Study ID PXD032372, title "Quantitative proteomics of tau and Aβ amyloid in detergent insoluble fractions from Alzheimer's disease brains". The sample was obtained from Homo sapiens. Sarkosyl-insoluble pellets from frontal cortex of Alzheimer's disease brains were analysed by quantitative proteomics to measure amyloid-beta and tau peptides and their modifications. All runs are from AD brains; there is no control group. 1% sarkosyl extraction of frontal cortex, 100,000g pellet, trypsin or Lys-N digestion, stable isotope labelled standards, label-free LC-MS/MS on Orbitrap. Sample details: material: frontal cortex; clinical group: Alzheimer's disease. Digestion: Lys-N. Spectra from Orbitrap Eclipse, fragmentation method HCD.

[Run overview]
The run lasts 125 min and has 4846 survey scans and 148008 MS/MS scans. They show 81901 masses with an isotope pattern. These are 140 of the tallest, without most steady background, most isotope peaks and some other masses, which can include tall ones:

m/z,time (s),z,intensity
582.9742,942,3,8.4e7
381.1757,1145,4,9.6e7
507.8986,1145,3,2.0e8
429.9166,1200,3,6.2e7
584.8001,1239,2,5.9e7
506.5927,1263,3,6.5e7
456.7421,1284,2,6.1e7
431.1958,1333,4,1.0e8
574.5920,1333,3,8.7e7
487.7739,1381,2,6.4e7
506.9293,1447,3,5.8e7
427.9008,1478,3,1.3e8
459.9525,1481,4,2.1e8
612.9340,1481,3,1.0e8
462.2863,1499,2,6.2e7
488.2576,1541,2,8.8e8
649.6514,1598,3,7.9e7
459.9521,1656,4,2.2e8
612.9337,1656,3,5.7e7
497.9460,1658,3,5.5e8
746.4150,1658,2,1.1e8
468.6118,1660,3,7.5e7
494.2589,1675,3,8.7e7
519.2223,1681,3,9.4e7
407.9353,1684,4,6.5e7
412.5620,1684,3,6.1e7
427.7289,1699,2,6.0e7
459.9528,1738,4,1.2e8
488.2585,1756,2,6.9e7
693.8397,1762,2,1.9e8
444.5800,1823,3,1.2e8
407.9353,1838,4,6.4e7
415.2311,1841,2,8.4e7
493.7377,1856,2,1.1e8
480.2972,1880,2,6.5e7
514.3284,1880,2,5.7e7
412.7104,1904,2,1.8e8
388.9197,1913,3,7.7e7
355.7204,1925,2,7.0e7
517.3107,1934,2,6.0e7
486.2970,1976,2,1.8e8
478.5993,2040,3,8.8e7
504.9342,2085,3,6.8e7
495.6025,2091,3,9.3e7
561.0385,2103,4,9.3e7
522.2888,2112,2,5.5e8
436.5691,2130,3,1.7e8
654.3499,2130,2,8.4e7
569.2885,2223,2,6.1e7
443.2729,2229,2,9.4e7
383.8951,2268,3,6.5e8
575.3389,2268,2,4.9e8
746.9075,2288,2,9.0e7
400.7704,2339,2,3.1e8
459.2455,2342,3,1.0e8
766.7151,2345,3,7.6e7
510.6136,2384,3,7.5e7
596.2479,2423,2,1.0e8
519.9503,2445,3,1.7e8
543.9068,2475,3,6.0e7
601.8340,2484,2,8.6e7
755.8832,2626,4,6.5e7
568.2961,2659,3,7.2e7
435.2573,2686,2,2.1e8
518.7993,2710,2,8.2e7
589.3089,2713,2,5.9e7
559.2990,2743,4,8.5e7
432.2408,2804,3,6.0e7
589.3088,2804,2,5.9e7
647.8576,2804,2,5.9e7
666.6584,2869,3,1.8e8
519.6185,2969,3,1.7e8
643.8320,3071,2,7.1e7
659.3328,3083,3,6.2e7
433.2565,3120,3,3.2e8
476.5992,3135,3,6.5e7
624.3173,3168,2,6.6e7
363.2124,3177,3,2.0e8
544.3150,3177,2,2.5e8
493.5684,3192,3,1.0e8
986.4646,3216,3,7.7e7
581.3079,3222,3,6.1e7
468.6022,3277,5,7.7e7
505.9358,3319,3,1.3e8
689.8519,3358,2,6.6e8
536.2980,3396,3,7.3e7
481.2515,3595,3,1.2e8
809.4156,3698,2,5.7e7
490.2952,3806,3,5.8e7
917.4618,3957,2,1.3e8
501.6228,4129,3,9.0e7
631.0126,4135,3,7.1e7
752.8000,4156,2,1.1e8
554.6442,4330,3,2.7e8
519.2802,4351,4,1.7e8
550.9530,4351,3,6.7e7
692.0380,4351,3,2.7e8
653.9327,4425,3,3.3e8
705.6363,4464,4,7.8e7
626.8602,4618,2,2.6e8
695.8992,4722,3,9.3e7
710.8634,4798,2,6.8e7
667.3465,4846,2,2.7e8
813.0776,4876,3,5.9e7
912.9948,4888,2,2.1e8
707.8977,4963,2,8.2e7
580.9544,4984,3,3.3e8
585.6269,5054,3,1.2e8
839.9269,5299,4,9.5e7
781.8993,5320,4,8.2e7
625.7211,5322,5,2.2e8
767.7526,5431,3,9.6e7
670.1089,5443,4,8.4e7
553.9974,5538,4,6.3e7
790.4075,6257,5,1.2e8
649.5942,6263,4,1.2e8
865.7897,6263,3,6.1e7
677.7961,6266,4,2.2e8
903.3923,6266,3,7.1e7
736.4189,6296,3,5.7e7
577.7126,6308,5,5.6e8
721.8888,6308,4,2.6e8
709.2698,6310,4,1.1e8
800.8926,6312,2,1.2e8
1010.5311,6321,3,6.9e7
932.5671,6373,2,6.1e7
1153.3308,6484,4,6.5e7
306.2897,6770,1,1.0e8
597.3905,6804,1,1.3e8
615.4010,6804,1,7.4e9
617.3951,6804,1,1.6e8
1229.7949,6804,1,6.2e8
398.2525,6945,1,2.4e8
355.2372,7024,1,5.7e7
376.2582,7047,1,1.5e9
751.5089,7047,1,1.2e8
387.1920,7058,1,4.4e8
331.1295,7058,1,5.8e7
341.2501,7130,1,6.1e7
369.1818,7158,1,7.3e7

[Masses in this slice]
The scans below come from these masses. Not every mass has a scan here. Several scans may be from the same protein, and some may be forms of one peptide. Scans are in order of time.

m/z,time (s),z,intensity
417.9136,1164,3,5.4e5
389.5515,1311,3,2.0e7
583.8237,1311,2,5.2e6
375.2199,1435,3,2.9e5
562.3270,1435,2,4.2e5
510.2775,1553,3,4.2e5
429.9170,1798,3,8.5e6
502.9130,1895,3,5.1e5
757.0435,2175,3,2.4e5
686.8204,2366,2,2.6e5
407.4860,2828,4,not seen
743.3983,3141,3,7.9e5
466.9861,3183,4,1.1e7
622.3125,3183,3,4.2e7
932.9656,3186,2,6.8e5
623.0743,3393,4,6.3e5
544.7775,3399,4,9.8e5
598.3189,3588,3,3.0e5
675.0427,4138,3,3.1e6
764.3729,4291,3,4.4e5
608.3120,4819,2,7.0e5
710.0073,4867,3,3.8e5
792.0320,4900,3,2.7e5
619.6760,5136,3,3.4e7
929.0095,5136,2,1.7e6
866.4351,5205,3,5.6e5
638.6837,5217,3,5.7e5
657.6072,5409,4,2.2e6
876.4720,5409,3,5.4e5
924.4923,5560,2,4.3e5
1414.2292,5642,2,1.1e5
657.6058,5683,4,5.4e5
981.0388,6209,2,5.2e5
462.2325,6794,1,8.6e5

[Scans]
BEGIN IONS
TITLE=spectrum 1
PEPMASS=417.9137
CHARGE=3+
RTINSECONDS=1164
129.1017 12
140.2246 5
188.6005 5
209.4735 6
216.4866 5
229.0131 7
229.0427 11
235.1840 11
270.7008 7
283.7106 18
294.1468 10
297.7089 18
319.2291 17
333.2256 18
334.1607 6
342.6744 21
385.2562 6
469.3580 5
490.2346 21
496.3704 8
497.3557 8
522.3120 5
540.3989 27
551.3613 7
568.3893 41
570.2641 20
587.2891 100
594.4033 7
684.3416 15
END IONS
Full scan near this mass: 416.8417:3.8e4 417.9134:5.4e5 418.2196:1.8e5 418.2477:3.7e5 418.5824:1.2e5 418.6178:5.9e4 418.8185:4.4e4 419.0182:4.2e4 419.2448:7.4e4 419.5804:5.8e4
Top candidate: KRIVAPPGGRSN [strong, 90%]
From: Dihydropyrimidinase-related protein 3 (DPYSL3, Q14195)
Fragment assignments: 587.2891 is y(6), 568.3893 is b(5), 540.3989 is a(5), 490.2346 is y(5), 342.6744 is y(7)++, 570.2641 is y(6)-NH3, 333.2256 is b(6)++, 684.3416 is y(7), 294.1468 is y(6)++, 497.3557 is b(4), 551.3613 is b(5)-NH3, 334.1607 is y(7)-NH3++, 469.3580 is a(4), 188.6005 is y(3)++

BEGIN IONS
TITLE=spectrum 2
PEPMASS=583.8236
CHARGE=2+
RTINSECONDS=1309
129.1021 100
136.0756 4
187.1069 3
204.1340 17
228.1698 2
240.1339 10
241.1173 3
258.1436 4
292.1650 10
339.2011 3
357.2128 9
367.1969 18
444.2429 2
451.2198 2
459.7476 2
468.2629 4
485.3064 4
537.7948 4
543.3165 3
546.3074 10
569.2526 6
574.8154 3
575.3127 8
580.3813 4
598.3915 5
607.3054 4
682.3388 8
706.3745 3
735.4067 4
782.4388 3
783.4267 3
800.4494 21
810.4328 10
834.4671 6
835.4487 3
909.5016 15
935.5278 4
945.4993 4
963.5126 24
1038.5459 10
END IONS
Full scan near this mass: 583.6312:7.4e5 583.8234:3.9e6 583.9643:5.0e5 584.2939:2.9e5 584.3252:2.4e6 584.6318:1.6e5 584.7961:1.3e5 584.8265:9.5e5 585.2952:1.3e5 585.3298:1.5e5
Top candidate: KEVKLSDYKG [very strong, 99%]
From: Peroxiredoxin-2 (PRDX2, P32119)
Fragment assignments: 963.5126 is b(8), 800.4494 is b(7), 367.1969 is y(3), 204.1340 is y(2), 909.5016 is y(8), 292.1650 is int(YK), 546.3074 is b(9)++, 1038.5459 is y(9), 810.4328 is y(7), 240.1339 is b(2)-H2O, 357.2128 is b(3), 575.3127 is prec-NH3++, 682.3388 is y(6), 569.2526 is y(5), 598.3915 is b(5), 485.3064 is b(4), 136.0756 is imm(Y), 945.4993 is b(8)-H2O, 537.7948 is b(9)-NH3++, 580.3813 is b(5)-H2O, 258.1436 is b(2), 187.1069 is y(2)-NH3, 783.4267 is b(7)-NH3, 782.4388 is b(7)-H2O, 339.2011 is b(3)-H2O, 574.8154 is prec-H2O++, 241.1173 is b(2)-NH3, 444.2429 is int(KLSD), 228.1698 is int(VK)

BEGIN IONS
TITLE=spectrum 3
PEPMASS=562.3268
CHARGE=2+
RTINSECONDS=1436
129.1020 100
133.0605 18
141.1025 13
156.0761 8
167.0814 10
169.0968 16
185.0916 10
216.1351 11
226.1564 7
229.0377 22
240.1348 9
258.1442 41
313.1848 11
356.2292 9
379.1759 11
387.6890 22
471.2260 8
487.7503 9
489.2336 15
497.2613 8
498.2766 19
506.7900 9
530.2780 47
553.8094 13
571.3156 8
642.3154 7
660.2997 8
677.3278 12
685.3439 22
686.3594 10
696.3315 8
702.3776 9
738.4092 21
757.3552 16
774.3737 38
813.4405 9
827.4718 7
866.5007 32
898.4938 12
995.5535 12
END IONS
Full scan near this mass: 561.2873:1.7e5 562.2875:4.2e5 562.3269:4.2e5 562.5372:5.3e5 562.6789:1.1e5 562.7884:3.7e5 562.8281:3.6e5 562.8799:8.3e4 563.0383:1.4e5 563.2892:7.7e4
Top candidate: KPAGPSISKPAA [strong, 90%]
From: Myosin light chain 6B (MYL6B, P14649)
Fragment assignments: 258.1442 is y(3), 866.5007 is b(9), 738.4092 is b(8), 498.2766 is y(11)++, 553.8094 is prec-NH3++, 898.4938 is y(10), 995.5535 is y(11), 313.1848 is int(SKP), 240.1348 is y(3)-H2O, 226.1564 is b(2), 827.4718 is y(9)

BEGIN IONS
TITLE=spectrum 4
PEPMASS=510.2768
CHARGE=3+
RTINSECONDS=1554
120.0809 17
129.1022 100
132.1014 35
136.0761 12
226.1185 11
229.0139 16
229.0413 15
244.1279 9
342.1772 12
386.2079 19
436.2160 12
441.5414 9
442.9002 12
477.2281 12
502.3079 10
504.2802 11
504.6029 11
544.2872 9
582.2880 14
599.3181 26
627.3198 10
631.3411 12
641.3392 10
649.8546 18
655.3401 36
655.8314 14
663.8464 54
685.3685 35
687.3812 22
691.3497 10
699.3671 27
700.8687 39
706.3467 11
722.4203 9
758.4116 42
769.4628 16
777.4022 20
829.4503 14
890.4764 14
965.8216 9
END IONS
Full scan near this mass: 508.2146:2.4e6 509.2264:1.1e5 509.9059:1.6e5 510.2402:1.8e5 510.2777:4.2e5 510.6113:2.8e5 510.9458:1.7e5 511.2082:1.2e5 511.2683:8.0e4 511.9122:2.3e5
Top candidate: KNRAETAAQRAEAL [very strong, 99%]
From: Rap1 GTPase-activating protein 1 (RAP1GAP, P47736)
Fragment assignments: 663.8464 is b(12)++, 758.4116 is y(7), 700.8687 is y(13)++, 655.3401 is b(12)-NH3++, 132.1014 is y(1), 699.3671 is b(13)++, 599.3181 is b(5), 687.3812 is y(6), 386.2079 is b(7)++, 829.4503 is y(8), 342.1772 is b(6)-NH3++, 504.6029 is prec-NH3+++, 504.2802 is prec-H2O+++, 226.1185 is b(2)-NH3, 244.1279 is int(TAA)

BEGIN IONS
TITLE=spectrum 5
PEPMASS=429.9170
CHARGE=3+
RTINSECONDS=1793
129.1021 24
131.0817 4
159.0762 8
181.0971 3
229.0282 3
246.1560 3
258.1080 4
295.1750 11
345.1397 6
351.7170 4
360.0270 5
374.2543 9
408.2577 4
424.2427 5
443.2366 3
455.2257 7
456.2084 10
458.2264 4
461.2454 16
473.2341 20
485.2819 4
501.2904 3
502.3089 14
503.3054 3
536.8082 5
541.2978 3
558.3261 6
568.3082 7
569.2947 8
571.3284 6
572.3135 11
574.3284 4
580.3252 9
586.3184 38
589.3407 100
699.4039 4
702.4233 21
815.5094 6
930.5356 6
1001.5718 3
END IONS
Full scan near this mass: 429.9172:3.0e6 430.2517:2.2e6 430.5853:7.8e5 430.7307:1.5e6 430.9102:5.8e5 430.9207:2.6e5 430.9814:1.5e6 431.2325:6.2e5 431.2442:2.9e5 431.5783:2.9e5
Top candidate: KSAADLISQARK [very strong, 99%]
From: Dihydropyrimidinase-related protein 3 (DPYSL3, Q14195)
Fragment assignments: 589.3407 is y(5), 586.3184 is b(6), 129.1021 is y(1)-H2O, 702.4233 is y(6), 473.2341 is b(5), 502.3089 is y(4), 295.1750 is y(5)++, 572.3135 is y(5)-NH3, 456.2084 is b(5)-NH3, 580.3252 is y(11)++, 374.2543 is y(3), 569.2947 is b(6)-NH3, 159.0762 is int(SA), 568.3082 is b(6)-H2O, 455.2257 is b(5)-H2O, 558.3261 is a(6), 930.5356 is y(8), 815.5094 is y(7), 345.1397 is int(SAAD), 424.2427 is prec-NH3+++, 536.8082 is y(10)++, 351.7170 is y(6)++, 408.2577 is y(7)++, 485.2819 is y(4)-NH3, 258.1080 is int(AAD), 131.0817 is int(SA-CO), 699.4039 is b(7), 1001.5718 is y(9), 501.2904 is y(9)++, 443.2366 is int(SQAR)

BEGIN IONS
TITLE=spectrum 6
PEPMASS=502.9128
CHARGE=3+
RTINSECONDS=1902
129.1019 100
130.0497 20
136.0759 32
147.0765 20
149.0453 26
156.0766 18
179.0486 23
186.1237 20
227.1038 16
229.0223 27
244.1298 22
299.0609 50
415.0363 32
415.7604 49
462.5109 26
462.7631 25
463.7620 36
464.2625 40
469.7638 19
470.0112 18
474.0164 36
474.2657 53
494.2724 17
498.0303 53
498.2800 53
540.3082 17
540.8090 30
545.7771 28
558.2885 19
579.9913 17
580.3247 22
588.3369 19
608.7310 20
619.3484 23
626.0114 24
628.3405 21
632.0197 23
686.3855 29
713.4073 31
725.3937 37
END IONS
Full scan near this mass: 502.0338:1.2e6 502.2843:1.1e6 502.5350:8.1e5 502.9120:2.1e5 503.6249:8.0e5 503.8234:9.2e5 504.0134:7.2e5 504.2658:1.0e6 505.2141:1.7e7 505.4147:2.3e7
Top candidate: no reliable match

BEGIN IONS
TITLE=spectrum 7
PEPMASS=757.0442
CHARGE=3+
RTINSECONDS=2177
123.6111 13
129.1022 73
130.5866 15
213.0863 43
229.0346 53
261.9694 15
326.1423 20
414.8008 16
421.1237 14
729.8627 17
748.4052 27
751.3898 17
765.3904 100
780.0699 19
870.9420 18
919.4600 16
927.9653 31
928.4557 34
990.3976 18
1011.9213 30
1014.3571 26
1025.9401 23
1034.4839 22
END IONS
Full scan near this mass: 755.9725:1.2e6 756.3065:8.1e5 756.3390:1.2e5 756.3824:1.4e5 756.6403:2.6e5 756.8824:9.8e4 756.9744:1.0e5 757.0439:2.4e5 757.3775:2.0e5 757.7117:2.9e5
Top candidate: KKPNTVSTSHSGSFAPNNPDLA [weak, 60%]; else something else [weak, 40%]
From: Rap1 GTPase-activating protein 1 (RAP1GAP, P47736), if the peptide is right
Fragment assignments: 765.3904 is b(15)++, 129.1022 is b(2)++, 927.9653 is b(18)++, 870.9420 is b(17)++, 729.8627 is b(14)++, 919.4600 is b(18)-NH3++

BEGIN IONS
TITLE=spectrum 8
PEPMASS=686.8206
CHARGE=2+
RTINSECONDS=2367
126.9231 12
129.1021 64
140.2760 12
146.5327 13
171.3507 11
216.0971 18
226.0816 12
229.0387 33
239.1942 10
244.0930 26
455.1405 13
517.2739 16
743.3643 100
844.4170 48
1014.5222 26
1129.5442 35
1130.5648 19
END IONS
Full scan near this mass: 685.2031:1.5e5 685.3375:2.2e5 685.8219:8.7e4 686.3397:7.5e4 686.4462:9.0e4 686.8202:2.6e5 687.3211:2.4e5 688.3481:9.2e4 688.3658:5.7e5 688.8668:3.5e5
Top candidate: NEDGLTPEQRVD [strong, 90%]
From: Visinin-like protein 1 (VSNL1, P62760)
Fragment assignments: 743.3643 is y(6), 844.4170 is y(7), 1129.5442 is y(10), 1014.5222 is y(9), 244.0930 is b(2), 216.0971 is a(2), 517.2739 is y(4), 226.0816 is b(2)-H2O

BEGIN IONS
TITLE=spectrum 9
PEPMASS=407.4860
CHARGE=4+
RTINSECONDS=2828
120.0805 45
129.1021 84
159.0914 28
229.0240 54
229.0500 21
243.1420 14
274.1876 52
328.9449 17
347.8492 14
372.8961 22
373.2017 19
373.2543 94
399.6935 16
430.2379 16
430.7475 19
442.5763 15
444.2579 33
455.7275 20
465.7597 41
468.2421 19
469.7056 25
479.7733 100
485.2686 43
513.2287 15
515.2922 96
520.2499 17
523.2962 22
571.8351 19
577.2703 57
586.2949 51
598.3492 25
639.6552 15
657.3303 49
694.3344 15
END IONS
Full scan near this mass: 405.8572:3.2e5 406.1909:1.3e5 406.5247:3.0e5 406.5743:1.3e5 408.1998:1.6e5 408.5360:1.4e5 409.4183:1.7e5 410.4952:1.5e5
Top candidate: KNLELAAVRGSDVRV [very strong, 99%]
From: Enoyl-[acyl-carrier-protein] reductase, mitochondrial (MECR, Q9BV79)
Fragment assignments: 479.7733 is y(9)++, 515.2922 is y(10)++, 373.2543 is y(3), 274.1876 is y(2), 485.2686 is b(4), 444.2579 is y(8)++, 598.3492 is b(5), 571.8351 is y(11)++, 468.2421 is b(4)-NH3, 243.1420 is b(2)

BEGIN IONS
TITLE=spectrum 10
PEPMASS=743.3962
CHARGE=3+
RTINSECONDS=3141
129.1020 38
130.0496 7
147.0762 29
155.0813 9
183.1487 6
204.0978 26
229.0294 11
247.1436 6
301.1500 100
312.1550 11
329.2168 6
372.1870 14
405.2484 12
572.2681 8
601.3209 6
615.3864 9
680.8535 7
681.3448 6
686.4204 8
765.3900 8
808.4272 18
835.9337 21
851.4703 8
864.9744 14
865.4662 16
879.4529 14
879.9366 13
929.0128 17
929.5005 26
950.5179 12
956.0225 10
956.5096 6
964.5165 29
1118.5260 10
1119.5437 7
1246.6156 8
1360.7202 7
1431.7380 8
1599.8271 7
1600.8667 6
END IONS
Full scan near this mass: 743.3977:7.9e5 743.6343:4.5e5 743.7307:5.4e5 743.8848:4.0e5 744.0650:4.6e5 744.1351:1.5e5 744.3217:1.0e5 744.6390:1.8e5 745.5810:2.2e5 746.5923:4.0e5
Top candidate: KSLPAPVAQRPDSPGGGLQAPGQ [strong, 90%]
From: Intracellular hyaluronan-binding protein 4 (HABP4, Q5JVS0)
Fragment assignments: 301.1500 is y(3), 964.5165 is b(20)++, 147.0762 is y(1), 204.0978 is y(2), 808.4272 is b(17)++, 929.0128 is b(19)++, 372.1870 is y(4), 864.9744 is b(18)++, 956.0225 is b(20)-NH3++, 155.0813 is int(PG), 130.0496 is y(1)-NH3, 329.2168 is b(3)

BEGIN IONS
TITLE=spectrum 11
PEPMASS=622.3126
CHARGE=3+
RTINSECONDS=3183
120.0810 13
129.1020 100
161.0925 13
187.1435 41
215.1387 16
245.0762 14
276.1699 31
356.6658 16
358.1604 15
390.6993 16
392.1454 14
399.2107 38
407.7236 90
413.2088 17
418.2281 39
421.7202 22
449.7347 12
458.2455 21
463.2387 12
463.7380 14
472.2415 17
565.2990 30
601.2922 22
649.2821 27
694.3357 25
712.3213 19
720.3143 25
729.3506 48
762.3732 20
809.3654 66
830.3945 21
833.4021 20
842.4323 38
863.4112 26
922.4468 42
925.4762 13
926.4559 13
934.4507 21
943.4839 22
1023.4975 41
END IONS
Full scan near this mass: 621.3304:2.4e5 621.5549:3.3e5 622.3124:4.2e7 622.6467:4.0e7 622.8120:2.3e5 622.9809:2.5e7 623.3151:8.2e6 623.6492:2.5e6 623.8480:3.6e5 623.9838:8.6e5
Top candidate: KNKDDQITLDEFKEAA [very strong, 99%]
From: Visinin-like protein 1 (VSNL1, P62760)
Fragment assignments: 809.3654 is y(7), 729.3506 is b(6), 922.4468 is y(8), 187.1435 is int(IT-CO), 1023.4975 is y(9), 418.2281 is y(4), 842.4323 is b(7), 276.1699 is int(FK), 565.2990 is y(5), 694.3357 is y(6), 601.2922 is b(5), 421.7202 is b(7)++, 943.4839 is b(8), 712.3213 is b(6)-NH3, 472.2415 is b(8)++, 413.2088 is b(7)-NH3++, 215.1387 is int(IT), 356.6658 is b(6)-NH3++, 358.1604 is int(LDE), 463.7380 is b(8)-NH3++, 392.1454 is int(DEF), 245.0762 is int(DE), 925.4762 is b(8)-H2O, 120.0810 is imm(F), 926.4559 is b(8)-NH3, 161.0925 is y(2), 463.2387 is b(8)-H2O++

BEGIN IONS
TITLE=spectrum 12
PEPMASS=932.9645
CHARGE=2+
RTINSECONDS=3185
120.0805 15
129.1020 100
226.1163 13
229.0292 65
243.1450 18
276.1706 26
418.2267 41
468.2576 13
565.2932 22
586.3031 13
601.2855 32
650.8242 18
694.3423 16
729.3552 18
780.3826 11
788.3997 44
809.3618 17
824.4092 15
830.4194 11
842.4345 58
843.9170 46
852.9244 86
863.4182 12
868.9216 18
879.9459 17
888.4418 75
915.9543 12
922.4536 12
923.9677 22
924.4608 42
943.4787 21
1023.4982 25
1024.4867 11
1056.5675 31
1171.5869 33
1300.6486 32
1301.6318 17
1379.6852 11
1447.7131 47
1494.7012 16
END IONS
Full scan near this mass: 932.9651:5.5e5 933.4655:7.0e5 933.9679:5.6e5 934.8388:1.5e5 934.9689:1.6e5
The same neutral mass as scan 11, at another charge and at about the same time. Recurring here: that scan's b(7), b(8), y(4), y(5), y(6), y(7), y(8) and y(9).
Top candidate: KNKDDQITLDEFKEAA [very strong, 99%]
From: Visinin-like protein 1 (VSNL1, P62760)
Fragment assignments: 852.9244 is b(14)++, 888.4418 is b(15)++, 842.4345 is b(7), 1447.7131 is b(12), 843.9170 is b(14)-H2O++, 788.3997 is b(13)++, 924.4608 is prec-NH3++, 418.2267 is y(4), 1171.5869 is b(10), 1300.6486 is b(11), 601.2855 is b(5), 1056.5675 is b(9), 276.1706 is int(FK), 1023.4982 is y(9), 565.2932 is y(5), 923.9677 is prec-H2O++, 943.4787 is b(8), 868.9216 is y(15)++, 729.3552 is b(6), 243.1450 is b(2), 650.8242 is b(11)++, 809.3618 is y(7), 879.9459 is b(15)-NH3++, 1494.7012 is y(13), 694.3423 is y(6), 120.0805 is imm(F), 586.3031 is b(10)++, 468.2576 is b(4)-H2O, 226.1163 is b(2)-NH3, 922.4536 is y(8), 1379.6852 is y(12)

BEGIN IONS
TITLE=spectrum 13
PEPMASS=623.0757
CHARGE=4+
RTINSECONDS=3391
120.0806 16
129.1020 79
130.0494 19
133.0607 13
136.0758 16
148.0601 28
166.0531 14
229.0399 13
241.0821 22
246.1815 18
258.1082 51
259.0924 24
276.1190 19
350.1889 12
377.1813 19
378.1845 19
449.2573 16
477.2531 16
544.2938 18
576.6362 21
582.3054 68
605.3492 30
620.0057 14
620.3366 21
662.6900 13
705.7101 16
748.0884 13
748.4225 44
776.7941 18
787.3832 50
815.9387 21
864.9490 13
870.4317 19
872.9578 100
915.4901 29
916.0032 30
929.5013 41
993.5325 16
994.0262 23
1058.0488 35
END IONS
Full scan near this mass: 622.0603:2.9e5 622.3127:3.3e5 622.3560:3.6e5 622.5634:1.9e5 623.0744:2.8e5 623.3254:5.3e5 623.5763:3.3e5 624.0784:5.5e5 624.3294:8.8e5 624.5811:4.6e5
Top candidate: KSGPFGSRRSSAIGIENIQEVQE [strong, 90%]
From: Rap1 GTPase-activating protein 1 (RAP1GAP, P47736)
Fragment assignments: 872.9578 is b(17)++, 582.3054 is b(17)+++, 258.1082 is y(2)-H2O, 929.5013 is b(18)++, 1058.0488 is b(20)++, 148.0601 is y(1), 259.0924 is y(2)-NH3, 994.0262 is b(19)++ iso1, 815.9387 is b(16)++, 620.3366 is b(18)+++ iso1, 130.0494 is y(1)-H2O, 276.1190 is y(2), 544.2938 is b(16)+++, 120.0806 is imm(F), 705.7101 is b(20)+++, 993.5325 is b(19)++, 620.0057 is b(18)+++, 662.6900 is b(19)+++

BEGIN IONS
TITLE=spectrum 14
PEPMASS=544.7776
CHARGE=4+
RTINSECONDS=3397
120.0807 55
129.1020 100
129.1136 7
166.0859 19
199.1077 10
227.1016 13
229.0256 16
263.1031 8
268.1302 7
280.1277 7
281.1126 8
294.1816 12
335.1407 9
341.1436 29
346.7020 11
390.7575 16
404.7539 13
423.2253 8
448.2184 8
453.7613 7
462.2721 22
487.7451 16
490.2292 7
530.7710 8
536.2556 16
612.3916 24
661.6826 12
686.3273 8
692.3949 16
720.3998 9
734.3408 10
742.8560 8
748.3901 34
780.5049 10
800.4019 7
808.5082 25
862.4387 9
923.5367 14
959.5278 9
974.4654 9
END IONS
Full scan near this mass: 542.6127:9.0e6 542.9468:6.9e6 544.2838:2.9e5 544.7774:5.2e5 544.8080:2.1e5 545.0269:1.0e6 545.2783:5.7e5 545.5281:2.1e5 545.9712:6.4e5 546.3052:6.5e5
Top candidate: KC[Carbamidomethyl]EHNLSKPEFNPTSIKF [weak, 60%]; else something else [weak, 40%]
From: Dynactin subunit 4 (DCTN4, Q9UJW0), if the peptide is right
Fragment assignments: 120.0807 is imm(F), 166.0859 is y(1), 692.3949 is y(6), 294.1816 is y(2), 346.7020 is y(6)++, 734.3408 is b(12)-NH3++, 335.1407 is b(5)++, 742.8560 is b(12)++

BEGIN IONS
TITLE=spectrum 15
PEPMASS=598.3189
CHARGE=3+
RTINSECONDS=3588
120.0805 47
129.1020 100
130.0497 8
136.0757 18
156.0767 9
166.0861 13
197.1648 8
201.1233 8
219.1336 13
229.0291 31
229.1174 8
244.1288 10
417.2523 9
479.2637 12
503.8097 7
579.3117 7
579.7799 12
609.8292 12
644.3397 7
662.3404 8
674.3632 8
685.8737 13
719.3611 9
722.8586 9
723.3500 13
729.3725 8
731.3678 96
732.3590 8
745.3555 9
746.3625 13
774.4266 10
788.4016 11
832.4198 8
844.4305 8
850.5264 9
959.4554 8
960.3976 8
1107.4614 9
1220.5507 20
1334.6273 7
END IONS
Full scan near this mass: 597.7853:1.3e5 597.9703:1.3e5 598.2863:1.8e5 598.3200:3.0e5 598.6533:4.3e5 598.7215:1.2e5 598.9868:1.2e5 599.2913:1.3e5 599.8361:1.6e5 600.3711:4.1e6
Top candidate: KILFSSREEQQDILS [strong, 90%]
From: Cyclin-G-associated kinase (GAK, O14976)
Fragment assignments: 731.3678 is b(12)++, 120.0805 is imm(F), 219.1336 is y(2), 609.8292 is b(10)++, 722.8586 is b(12)-NH3++, 201.1233 is y(2)-H2O, 832.4198 is y(7)

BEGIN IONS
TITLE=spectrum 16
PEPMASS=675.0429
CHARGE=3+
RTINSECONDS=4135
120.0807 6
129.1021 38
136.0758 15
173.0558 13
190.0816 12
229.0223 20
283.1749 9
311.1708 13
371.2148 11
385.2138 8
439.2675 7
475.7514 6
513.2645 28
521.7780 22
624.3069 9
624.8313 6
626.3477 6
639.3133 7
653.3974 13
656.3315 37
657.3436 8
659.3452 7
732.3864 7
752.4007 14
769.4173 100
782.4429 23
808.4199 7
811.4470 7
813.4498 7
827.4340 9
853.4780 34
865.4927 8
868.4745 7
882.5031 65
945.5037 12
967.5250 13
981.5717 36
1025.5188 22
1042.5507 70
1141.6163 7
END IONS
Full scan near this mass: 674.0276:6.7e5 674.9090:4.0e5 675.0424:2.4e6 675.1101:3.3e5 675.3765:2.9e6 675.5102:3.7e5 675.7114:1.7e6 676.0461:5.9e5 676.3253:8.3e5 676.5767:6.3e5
Top candidate: KQIGDNLIVPGGVKTIEANG [strong, 90%]
From: Dihydropyrimidinase-related protein 3 (DPYSL3, Q14195)
Fragment assignments: 769.4173 is b(7), 1042.5507 is y(11), 882.5031 is b(8), 656.3315 is b(6), 981.5717 is b(9), 513.2645 is y(11)-NH3++, 1025.5188 is y(11)-NH3, 521.7780 is y(11)++, 173.0558 is y(2)-NH3, 311.1708 is int(VPGG), 190.0816 is y(2), 945.5037 is y(10), 827.4340 is y(17)++, 385.2138 is b(7)++, 813.4498 is y(8)-H2O, 639.3133 is b(6)-NH3, 732.3864 is y(7), 439.2675 is int(PGGVK), 1141.6163 is y(12), 120.0807 is b(2)-H2O++

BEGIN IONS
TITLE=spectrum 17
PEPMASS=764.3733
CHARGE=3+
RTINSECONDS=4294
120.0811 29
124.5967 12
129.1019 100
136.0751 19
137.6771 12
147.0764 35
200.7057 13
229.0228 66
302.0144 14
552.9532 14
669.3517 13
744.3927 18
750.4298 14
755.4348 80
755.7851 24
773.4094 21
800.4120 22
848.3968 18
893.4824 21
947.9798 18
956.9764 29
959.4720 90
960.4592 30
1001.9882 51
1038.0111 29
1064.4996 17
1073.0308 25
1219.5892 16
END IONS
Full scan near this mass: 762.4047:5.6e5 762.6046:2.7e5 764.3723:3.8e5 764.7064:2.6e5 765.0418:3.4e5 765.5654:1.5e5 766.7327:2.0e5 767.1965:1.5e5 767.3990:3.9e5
Top candidate: KVISDTEADIGSNLRWGC[Carbamidomethyl]AAAG [strong, 90%]
From: Contactin-2 (CNTN2, Q02246)
Fragment assignments: 959.4720 is b(9), 1001.9882 is b(18)++, 147.0764 is y(2), 1073.0308 is b(20)++, 800.4120 is b(15)++, 773.4094 is b(7), 848.3968 is y(8), 1064.4996 is b(20)-NH3++

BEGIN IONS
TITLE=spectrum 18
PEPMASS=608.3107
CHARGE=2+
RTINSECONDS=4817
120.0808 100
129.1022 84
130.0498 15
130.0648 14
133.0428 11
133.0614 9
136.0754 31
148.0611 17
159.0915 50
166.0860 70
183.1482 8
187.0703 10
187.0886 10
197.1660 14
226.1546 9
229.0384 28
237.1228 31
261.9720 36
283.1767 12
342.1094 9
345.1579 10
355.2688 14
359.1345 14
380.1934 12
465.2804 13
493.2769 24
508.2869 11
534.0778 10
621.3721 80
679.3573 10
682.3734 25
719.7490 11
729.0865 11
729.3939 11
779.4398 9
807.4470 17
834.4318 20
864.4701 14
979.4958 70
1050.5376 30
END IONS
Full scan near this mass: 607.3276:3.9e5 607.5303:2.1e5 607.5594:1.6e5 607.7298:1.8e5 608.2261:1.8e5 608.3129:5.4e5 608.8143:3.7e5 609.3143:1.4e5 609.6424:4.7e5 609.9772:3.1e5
Top candidate: KPGGPALWGDAF [very strong, 99%]
From: Protein NipSnap homolog 3A (NIPSNAP3A, Q9UFN0) (or a close relative)
Fragment assignments: 120.0808 is imm(F), 621.3721 is b(7), 166.0860 is y(1), 979.4958 is b(10), 159.0915 is imm(W), 237.1228 is y(2), 1050.5376 is b(11), 493.2769 is int(PGGPAL), 807.4470 is b(8), 359.1345 is int(WGD), 864.4701 is b(9), 380.1934 is int(PGGPA), 283.1767 is b(3), 508.2869 is b(6), 187.0703 is int(DA), 226.1546 is b(2)

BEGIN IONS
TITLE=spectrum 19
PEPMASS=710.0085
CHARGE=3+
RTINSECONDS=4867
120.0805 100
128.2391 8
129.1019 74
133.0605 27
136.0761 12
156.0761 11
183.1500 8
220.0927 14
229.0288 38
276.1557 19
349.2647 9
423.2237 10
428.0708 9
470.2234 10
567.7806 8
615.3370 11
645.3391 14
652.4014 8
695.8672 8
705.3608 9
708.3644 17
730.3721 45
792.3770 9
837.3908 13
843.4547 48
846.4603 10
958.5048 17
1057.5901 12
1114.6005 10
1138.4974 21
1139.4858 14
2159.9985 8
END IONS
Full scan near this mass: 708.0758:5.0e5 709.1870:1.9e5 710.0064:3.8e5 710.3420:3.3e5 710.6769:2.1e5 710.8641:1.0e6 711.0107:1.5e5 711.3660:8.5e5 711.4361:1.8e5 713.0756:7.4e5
Top candidate: KVQSTADIFGDEEGDLFKE [strong, 90%]
From: WASH complex subunit 2A (WASHC2A, Q641Q2) (or a close relative)
Fragment assignments: 120.0805 is imm(F), 843.4547 is b(8), 730.3721 is b(7), 1138.4974 is y(10), 276.1557 is y(2), 708.3644 is y(6), 837.3908 is y(7), 615.3370 is b(6), 423.2237 is y(3)

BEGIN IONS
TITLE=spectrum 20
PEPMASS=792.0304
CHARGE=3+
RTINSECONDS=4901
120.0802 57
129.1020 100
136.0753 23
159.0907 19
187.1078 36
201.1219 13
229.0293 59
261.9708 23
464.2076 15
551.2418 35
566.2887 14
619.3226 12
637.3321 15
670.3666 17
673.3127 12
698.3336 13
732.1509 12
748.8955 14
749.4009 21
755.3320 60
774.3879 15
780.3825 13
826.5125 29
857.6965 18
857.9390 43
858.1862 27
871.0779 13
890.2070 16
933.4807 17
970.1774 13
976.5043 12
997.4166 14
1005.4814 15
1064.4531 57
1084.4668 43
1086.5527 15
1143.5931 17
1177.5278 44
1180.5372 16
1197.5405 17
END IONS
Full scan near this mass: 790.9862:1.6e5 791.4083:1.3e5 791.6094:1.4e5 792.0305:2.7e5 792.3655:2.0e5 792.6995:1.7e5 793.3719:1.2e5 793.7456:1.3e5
Top candidate: KVSENDFEDLLSNQGFSSRSD [strong, 90%]
From: Cyclin-G-associated kinase (GAK, O14976)
Fragment assignments: 755.3320 is y(7), 120.0802 is imm(F), 1064.4531 is b(9), 1177.5278 is b(10), 1084.4668 is y(10), 551.2418 is y(5), 1197.5405 is y(11), 1180.5372 is y(11)-NH3, 464.2076 is y(4), 997.4166 is y(9), 673.3127 is b(6)

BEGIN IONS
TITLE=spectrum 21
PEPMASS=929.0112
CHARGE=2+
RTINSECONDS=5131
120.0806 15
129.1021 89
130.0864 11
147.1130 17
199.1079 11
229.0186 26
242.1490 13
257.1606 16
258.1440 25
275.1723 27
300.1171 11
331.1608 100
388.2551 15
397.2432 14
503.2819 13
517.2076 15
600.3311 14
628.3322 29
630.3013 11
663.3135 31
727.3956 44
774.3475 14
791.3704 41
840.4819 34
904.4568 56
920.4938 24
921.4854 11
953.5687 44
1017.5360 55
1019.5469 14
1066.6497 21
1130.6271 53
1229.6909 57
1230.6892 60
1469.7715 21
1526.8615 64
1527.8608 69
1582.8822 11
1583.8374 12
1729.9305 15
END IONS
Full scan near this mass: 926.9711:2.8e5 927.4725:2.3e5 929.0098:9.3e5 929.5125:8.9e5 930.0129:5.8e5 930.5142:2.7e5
Top candidate: KSDPSIVLLLQC[Carbamidomethyl]DIQK [very strong, 99%]
From: Visinin-like protein 1 (VSNL1, P62760)
Fragment assignments: 331.1608 is b(3), 129.1021 is y(1)-H2O, 1527.8608 is y(13) iso1, 1526.8615 is y(13), 1230.6892 is y(10) iso1, 1229.6909 is y(10), 904.4568 is y(7), 1017.5360 is y(8), 1130.6271 is y(9), 953.5687 is b(9), 727.3956 is b(7), 791.3704 is y(6), 840.4819 is b(8), 663.3135 is y(5), 628.3322 is b(6), 275.1723 is y(2), 258.1440 is y(2)-NH3, 920.4938 is prec-NH3++, 1066.6497 is b(10), 1469.7715 is b(13), 147.1130 is y(1), 257.1606 is y(2)-H2O, 517.2076 is int(LQC[Carbamidomethyl]D), 388.2551 is y(3), 600.3311 is a(6), 397.2432 is int(PSIV), 774.3475 is y(6)-NH3, 503.2819 is y(4), 242.1490 is int(LQ), 199.1079 is b(2)-NH3, 130.0864 is y(1)-NH3, 300.1171 is int(SDP)

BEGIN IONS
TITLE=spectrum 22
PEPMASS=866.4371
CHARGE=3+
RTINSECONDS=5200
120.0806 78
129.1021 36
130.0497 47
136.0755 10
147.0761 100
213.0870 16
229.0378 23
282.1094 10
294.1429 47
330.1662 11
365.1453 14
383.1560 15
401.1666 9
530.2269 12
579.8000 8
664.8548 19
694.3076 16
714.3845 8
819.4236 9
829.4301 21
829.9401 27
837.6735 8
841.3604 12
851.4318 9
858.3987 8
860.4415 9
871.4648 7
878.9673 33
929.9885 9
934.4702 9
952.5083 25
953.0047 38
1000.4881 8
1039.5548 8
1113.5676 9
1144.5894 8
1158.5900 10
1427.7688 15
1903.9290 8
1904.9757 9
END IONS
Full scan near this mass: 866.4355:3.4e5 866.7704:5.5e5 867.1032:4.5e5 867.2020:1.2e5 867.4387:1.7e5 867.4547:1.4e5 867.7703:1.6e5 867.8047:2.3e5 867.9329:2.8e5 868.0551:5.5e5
Top candidate: KKLTAGEAC[Carbamidomethyl]AQGLVTEVFPDSTFQ [strong, 90%]
From: Enoyl-CoA delta isomerase 2 (ECI2, O75521)
Fragment assignments: 147.0761 is y(1), 120.0806 is imm(F), 130.0497 is y(1)-NH3, 294.1429 is y(2), 953.0047 is b(18)++ iso1, 129.1021 is b(2)++, 878.9673 is b(17)++, 952.5083 is b(18)++, 829.4301 is b(16)++, 664.8548 is b(13)++, 213.0870 is int(PD), 694.3076 is y(6), 1427.7688 is b(14), 841.3604 is y(7), 330.1662 is int(VTE), 1158.5900 is b(11), 401.1666 is int(PDST), 860.4415 is prec-H2O+++, 714.3845 is b(14)++, 579.8000 is b(11)++

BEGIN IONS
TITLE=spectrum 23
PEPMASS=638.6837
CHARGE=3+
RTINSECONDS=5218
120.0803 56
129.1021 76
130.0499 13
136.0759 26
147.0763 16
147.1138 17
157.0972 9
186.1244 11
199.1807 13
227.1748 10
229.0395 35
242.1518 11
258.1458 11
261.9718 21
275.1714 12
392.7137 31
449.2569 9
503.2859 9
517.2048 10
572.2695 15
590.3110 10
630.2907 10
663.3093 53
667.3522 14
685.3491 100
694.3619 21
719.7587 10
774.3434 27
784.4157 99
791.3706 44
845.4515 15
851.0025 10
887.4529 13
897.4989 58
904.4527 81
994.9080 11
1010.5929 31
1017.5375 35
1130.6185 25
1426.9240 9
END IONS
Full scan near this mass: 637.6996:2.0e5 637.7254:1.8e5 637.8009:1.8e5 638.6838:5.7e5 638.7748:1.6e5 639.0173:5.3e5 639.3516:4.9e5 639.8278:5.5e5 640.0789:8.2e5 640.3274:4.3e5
Against scan 21, the neutral mass is about 57.02 Da heavier. Shared peaks include scan 21's y(1), y(2), y(4), y(5), y(6), y(7), y(8) and y(9). Moved by the same mass: scan 21's b(6) to 685.3491, b(7) to 784.4157, b(8) to 897.4989, b(9) to 1010.5929.
Top candidate: [Carbamidomethyl]-KSDPSIVLLLQC[Carbamidomethyl]DIQK [weak, 55%]; else K[Carbamidomethyl]SDPSIVLLLQC[Carbamidomethyl]DIQK [very weak, 20%]; else KSD[Carbamidomethyl]PSIVLLLQC[Carbamidomethyl]DIQK [very weak, 10%]; else something else [very weak, 15%]
The peaks do not settle the modification site.
From: Visinin-like protein 1 (VSNL1, P62760)
Fragment assignments (best match): 685.3491 is b(6), 784.4157 is b(7), 904.4527 is y(7), 129.1021 is y(1)-H2O, 897.4989 is b(8), 663.3093 is y(5), 791.3706 is y(6), 1017.5375 is y(8), 392.7137 is b(7)++, 1010.5929 is b(9), 774.3434 is y(6)-NH3, 1130.6185 is y(9), 147.1138 is y(1), 572.2695 is b(5), 667.3522 is b(6)-H2O, 199.1807 is int(LL-CO), 275.1714 is y(2), 242.1518 is int(LQ), 186.1244 is b(1), 258.1458 is y(2)-NH3, 517.2048 is int(LQC[Carbamidomethyl]D), 227.1748 is int(LL), 449.2569 is b(8)++, 503.2859 is y(4)

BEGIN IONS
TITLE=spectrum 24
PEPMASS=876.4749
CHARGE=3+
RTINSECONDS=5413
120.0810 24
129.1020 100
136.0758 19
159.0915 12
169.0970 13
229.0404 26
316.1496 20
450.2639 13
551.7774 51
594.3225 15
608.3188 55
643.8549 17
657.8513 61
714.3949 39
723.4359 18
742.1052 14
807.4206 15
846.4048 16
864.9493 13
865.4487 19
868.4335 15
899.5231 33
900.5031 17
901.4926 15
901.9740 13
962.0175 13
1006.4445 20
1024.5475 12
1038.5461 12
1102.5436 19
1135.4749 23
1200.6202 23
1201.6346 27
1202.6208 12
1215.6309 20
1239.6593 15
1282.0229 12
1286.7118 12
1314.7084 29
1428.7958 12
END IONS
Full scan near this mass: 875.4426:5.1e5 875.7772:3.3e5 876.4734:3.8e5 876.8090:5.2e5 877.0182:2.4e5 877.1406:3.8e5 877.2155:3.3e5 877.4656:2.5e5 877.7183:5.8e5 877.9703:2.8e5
Top candidate: KGRISVGSDSDLVIWDPDAVKIVSA [strong, 90%]
From: Dihydropyrimidinase-related protein 3 (DPYSL3, Q14195)
Fragment assignments: 657.8513 is b(13)++, 608.3188 is b(12)++, 551.7774 is b(11)++, 714.3949 is b(14)++, 899.5231 is y(9), 1314.7084 is b(13), 1200.6202 is y(11), 316.1496 is int(SDL), 1215.6309 is b(12), 1102.5436 is b(11), 865.4487 is b(16)++ iso1, 900.5031 is b(9), 807.4206 is b(15)++, 864.9493 is b(16)++, 450.2639 is y(9)++, 169.0970 is b(2)-NH3, 159.0915 is imm(W), 1286.7118 is a(13)

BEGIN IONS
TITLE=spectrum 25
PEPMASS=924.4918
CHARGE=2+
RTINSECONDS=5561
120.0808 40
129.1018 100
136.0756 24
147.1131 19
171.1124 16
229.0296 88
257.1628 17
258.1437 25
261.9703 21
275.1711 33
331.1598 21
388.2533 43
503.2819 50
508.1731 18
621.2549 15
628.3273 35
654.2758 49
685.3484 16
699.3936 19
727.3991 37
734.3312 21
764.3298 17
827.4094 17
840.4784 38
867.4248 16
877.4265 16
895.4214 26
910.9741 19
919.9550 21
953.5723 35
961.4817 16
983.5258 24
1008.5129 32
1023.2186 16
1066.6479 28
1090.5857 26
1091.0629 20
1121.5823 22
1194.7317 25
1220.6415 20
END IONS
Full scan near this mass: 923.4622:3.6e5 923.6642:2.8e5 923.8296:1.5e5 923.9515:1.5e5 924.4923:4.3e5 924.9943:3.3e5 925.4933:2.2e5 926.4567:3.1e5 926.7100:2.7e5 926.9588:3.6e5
Against scan 21, this peptide measures about 9.04 Da lighter. Shared peaks include that scan's b(7), b(8), b(9), b(10), y(1), y(2), y(3) and y(4). Shifted by that mass: scan 21's y(5) to 654.2758, y(7) to 895.4214, y(8) to 1008.5129, y(9) to 1121.5823, y(10) to 1220.6415.
Top candidate: KSDPSIVLLLQC[Trioxidation]DIQK [strong, 90%]
From: Visinin-like protein 1 (VSNL1, P62760)
Fragment assignments: 129.1018 is y(1)-H2O, 503.2819 is y(4), 654.2758 is y(5), 388.2533 is y(3), 840.4784 is b(8), 727.3991 is b(7), 953.5723 is b(9), 628.3273 is b(6), 275.1711 is y(2), 1008.5129 is y(8), 1066.6479 is b(10), 895.4214 is y(7), 1194.7317 is b(11), 258.1437 is y(2)-NH3, 1121.5823 is y(9), 331.1598 is b(3), 1220.6415 is y(10), 147.1131 is y(1), 508.1731 is int(LQC[Trioxidation]D), 764.3298 is y(6)-H2O, 257.1628 is y(2)-H2O

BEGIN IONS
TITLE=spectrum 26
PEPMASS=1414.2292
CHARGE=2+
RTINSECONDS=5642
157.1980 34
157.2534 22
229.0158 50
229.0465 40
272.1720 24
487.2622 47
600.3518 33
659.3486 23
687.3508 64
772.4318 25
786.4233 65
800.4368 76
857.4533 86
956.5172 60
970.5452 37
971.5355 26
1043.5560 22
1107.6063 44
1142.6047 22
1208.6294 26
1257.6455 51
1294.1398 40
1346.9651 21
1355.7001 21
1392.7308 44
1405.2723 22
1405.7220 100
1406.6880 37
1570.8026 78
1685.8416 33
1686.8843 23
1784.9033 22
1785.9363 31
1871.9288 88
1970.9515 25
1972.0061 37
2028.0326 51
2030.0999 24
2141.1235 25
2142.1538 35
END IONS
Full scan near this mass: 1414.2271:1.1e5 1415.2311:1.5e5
Top candidate: KLGC[Carbamidomethyl]EVLGVSVDSQFTHLAWINTPR [very strong, 99%]
From: Peroxiredoxin-2 (PRDX2, P32119)
Fragment assignments: 1405.7220 is prec-NH3++, 1871.9288 is y(16), 857.4533 is b(8), 1570.8026 is y(13), 800.4368 is b(7), 786.4233 is y(6), 687.3508 is b(6), 956.5172 is b(9), 2028.0326 is y(18), 1257.6455 is b(12), 487.2622 is y(4), 1107.6063 is y(9), 970.5452 is y(8), 1685.8416 is y(14), 600.3518 is y(5), 1208.6294 is y(10), 2141.1235 is y(19), 772.4318 is a(7), 272.1720 is y(2), 659.3486 is a(6), 1043.5560 is b(10), 1142.6047 is b(11), 1784.9033 is y(15), 1355.7001 is y(11)

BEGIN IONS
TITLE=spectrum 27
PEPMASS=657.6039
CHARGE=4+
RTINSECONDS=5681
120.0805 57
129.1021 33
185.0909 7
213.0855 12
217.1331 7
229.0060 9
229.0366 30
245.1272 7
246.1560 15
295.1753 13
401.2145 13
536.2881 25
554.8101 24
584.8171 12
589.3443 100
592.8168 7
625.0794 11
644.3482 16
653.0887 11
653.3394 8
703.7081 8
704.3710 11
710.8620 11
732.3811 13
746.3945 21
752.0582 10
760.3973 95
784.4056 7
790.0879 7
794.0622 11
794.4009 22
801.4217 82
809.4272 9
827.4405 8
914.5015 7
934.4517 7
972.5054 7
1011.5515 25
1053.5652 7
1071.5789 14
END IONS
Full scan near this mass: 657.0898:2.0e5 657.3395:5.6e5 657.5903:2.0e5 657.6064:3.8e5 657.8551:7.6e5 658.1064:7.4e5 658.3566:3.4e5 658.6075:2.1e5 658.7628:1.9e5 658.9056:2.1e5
Top candidate: KVSVTARDDVPFFGPPLPDPAVFR [strong, 90%]
From: Rap1 GTPase-activating protein 1 (RAP1GAP, P47736)
Fragment assignments: 589.3443 is y(5), 760.3973 is b(14)++, 801.4217 is y(7), 120.0805 is imm(F), 536.2881 is b(10)++, 1011.5515 is y(9), 554.8101 is y(10)++, 1071.5789 is b(10), 295.1753 is y(5)++, 401.2145 is y(7)++, 584.8171 is b(11)++, 213.0855 is int(PD), 704.3710 is y(6), 653.3394 is prec-NH3++++, 185.0909 is int(PD-CO), 784.4056 is y(7)-NH3, 1053.5652 is b(10)-H2O, 972.5054 is b(9), 245.1272 is int(PF), 217.1331 is int(PF-CO), 914.5015 is y(8)

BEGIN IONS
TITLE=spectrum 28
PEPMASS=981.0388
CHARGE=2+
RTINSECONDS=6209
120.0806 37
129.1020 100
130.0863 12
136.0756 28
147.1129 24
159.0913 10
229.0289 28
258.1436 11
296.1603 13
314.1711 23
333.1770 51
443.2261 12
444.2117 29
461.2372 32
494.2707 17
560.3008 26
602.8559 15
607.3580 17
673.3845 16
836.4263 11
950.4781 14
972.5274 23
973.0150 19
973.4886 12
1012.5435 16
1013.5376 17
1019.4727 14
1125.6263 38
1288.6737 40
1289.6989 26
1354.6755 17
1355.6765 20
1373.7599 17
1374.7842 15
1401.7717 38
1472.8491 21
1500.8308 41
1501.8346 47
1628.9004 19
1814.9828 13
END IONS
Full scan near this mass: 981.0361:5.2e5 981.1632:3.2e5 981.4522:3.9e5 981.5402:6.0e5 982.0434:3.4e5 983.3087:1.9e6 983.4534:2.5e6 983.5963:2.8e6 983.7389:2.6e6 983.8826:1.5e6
Top candidate: [Acetyl]-ASLLQSDRVLYLVQGEK [very strong, 99%]
From: Dynactin subunit 4 (DCTN4, Q9UJW0)
Fragment assignments: 129.1020 is y(1)-H2O, 333.1770 is y(3), 1501.8346 is b(13) iso1, 1500.8308 is b(13), 1401.7717 is b(12), 1125.6263 is b(10), 461.2372 is y(4), 444.2117 is y(4)-NH3, 136.0756 is imm(Y), 560.3008 is y(5), 147.1129 is y(1), 314.1711 is b(3), 972.5274 is prec-NH3++, 1472.8491 is a(13), 1628.9004 is b(14), 673.3845 is y(6), 1012.5435 is b(9), 602.8559 is y(10)++, 296.1603 is b(3)-H2O, 130.0863 is y(1)-NH3, 443.2261 is y(4)-H2O, 258.1436 is y(2)-H2O

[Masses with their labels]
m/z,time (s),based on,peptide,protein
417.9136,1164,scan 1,KRIVAPPGGRSN,DPYSL3
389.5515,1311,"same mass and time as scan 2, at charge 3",KEVKLSDYKG,PRDX2
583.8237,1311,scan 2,KEVKLSDYKG,PRDX2
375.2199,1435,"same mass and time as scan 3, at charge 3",KPAGPSISKPAA,MYL6B
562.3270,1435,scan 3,KPAGPSISKPAA,MYL6B
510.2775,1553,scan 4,KNRAETAAQRAEAL,RAP1GAP
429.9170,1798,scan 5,KSAADLISQARK,DPYSL3
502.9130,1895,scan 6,unknown,-
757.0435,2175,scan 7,KKPNTVSTSHSGSFAPNNPDLA (uncertain),"RAP1GAP, if the peptide is right"
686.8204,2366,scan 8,NEDGLTPEQRVD,VSNL1
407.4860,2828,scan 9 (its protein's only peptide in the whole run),KNLELAAVRGSDVRV,MECR (rests on one peptide)
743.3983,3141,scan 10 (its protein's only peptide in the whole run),KSLPAPVAQRPDSPGGGLQAPGQ,HABP4 (rests on one peptide)
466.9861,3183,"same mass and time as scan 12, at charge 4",KNKDDQITLDEFKEAA,VSNL1
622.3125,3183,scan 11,KNKDDQITLDEFKEAA,VSNL1
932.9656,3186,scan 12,KNKDDQITLDEFKEAA,VSNL1
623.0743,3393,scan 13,KSGPFGSRRSSAIGIENIQEVQE,RAP1GAP
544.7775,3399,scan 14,KC[Carbamidomethyl]EHNLSKPEFNPTSIKF (uncertain),"DCTN4, if the peptide is right"
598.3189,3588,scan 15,KILFSSREEQQDILS,GAK
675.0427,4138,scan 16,KQIGDNLIVPGGVKTIEANG,DPYSL3
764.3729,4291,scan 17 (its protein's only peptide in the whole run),KVISDTEADIGSNLRWGC[Carbamidomethyl]AAAG,CNTN2 (rests on one peptide)
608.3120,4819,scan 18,KPGGPALWGDAF,NIPSNAP3A (or a close relative)
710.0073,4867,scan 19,KVQSTADIFGDEEGDLFKE,WASHC2A (or a close relative)
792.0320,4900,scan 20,KVSENDFEDLLSNQGFSSRSD,GAK
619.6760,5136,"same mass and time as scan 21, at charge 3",KSDPSIVLLLQC[Carbamidomethyl]DIQK,VSNL1
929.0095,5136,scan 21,KSDPSIVLLLQC[Carbamidomethyl]DIQK,VSNL1
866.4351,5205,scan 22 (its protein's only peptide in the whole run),KKLTAGEAC[Carbamidomethyl]AQGLVTEVFPDSTFQ,ECI2 (rests on one peptide)
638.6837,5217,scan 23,[Carbamidomethyl]-KSDPSIVLLLQC[Carbamidomethyl]DIQK (site uncertain),VSNL1
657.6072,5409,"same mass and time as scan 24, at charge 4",KGRISVGSDSDLVIWDPDAVKIVSA,DPYSL3
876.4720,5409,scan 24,KGRISVGSDSDLVIWDPDAVKIVSA,DPYSL3
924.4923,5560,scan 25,KSDPSIVLLLQC[Trioxidation]DIQK,VSNL1
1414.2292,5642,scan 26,KLGC[Carbamidomethyl]EVLGVSVDSQFTHLAWINTPR,PRDX2
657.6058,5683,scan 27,KVSVTARDDVPFFGPPLPDPAVFR,RAP1GAP
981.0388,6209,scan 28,[Acetyl]-ASLLQSDRVLYLVQGEK,DCTN4
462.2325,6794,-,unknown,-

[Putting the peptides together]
- Scans 1, 5, 16 and 24: 4 peptides of Dihydropyrimidinase-related protein 3 (DPYSL3, Q14195). These scans cover residues 43-62, 258-269, 398-422 and 554-565 of its 570 residues.
- Scans 2 and 26: 2 peptides of Peroxiredoxin-2 (PRDX2, P32119). These scans cover residues 26-35 and 67-91 of its 198 residues.
- Scans 4, 13 and 27: 3 peptides of Rap1 GTPase-activating protein 1 (RAP1GAP, P47736). These scans cover residues 333-356, 489-511 and 549-562 of its 663 residues. Scan 7 may belong here too.
- Scans 8, 11, 12, 21, 23 and 25: 3 peptides of Visinin-like protein 1 (VSNL1, P62760). These scans cover residues 141-152 and 160-191 of its 191 residues.
- Scans 15 and 20: 2 peptides of Cyclin-G-associated kinase (GAK, O14976). These scans cover residues 733-747 and 1174-1194 of its 1311 residues.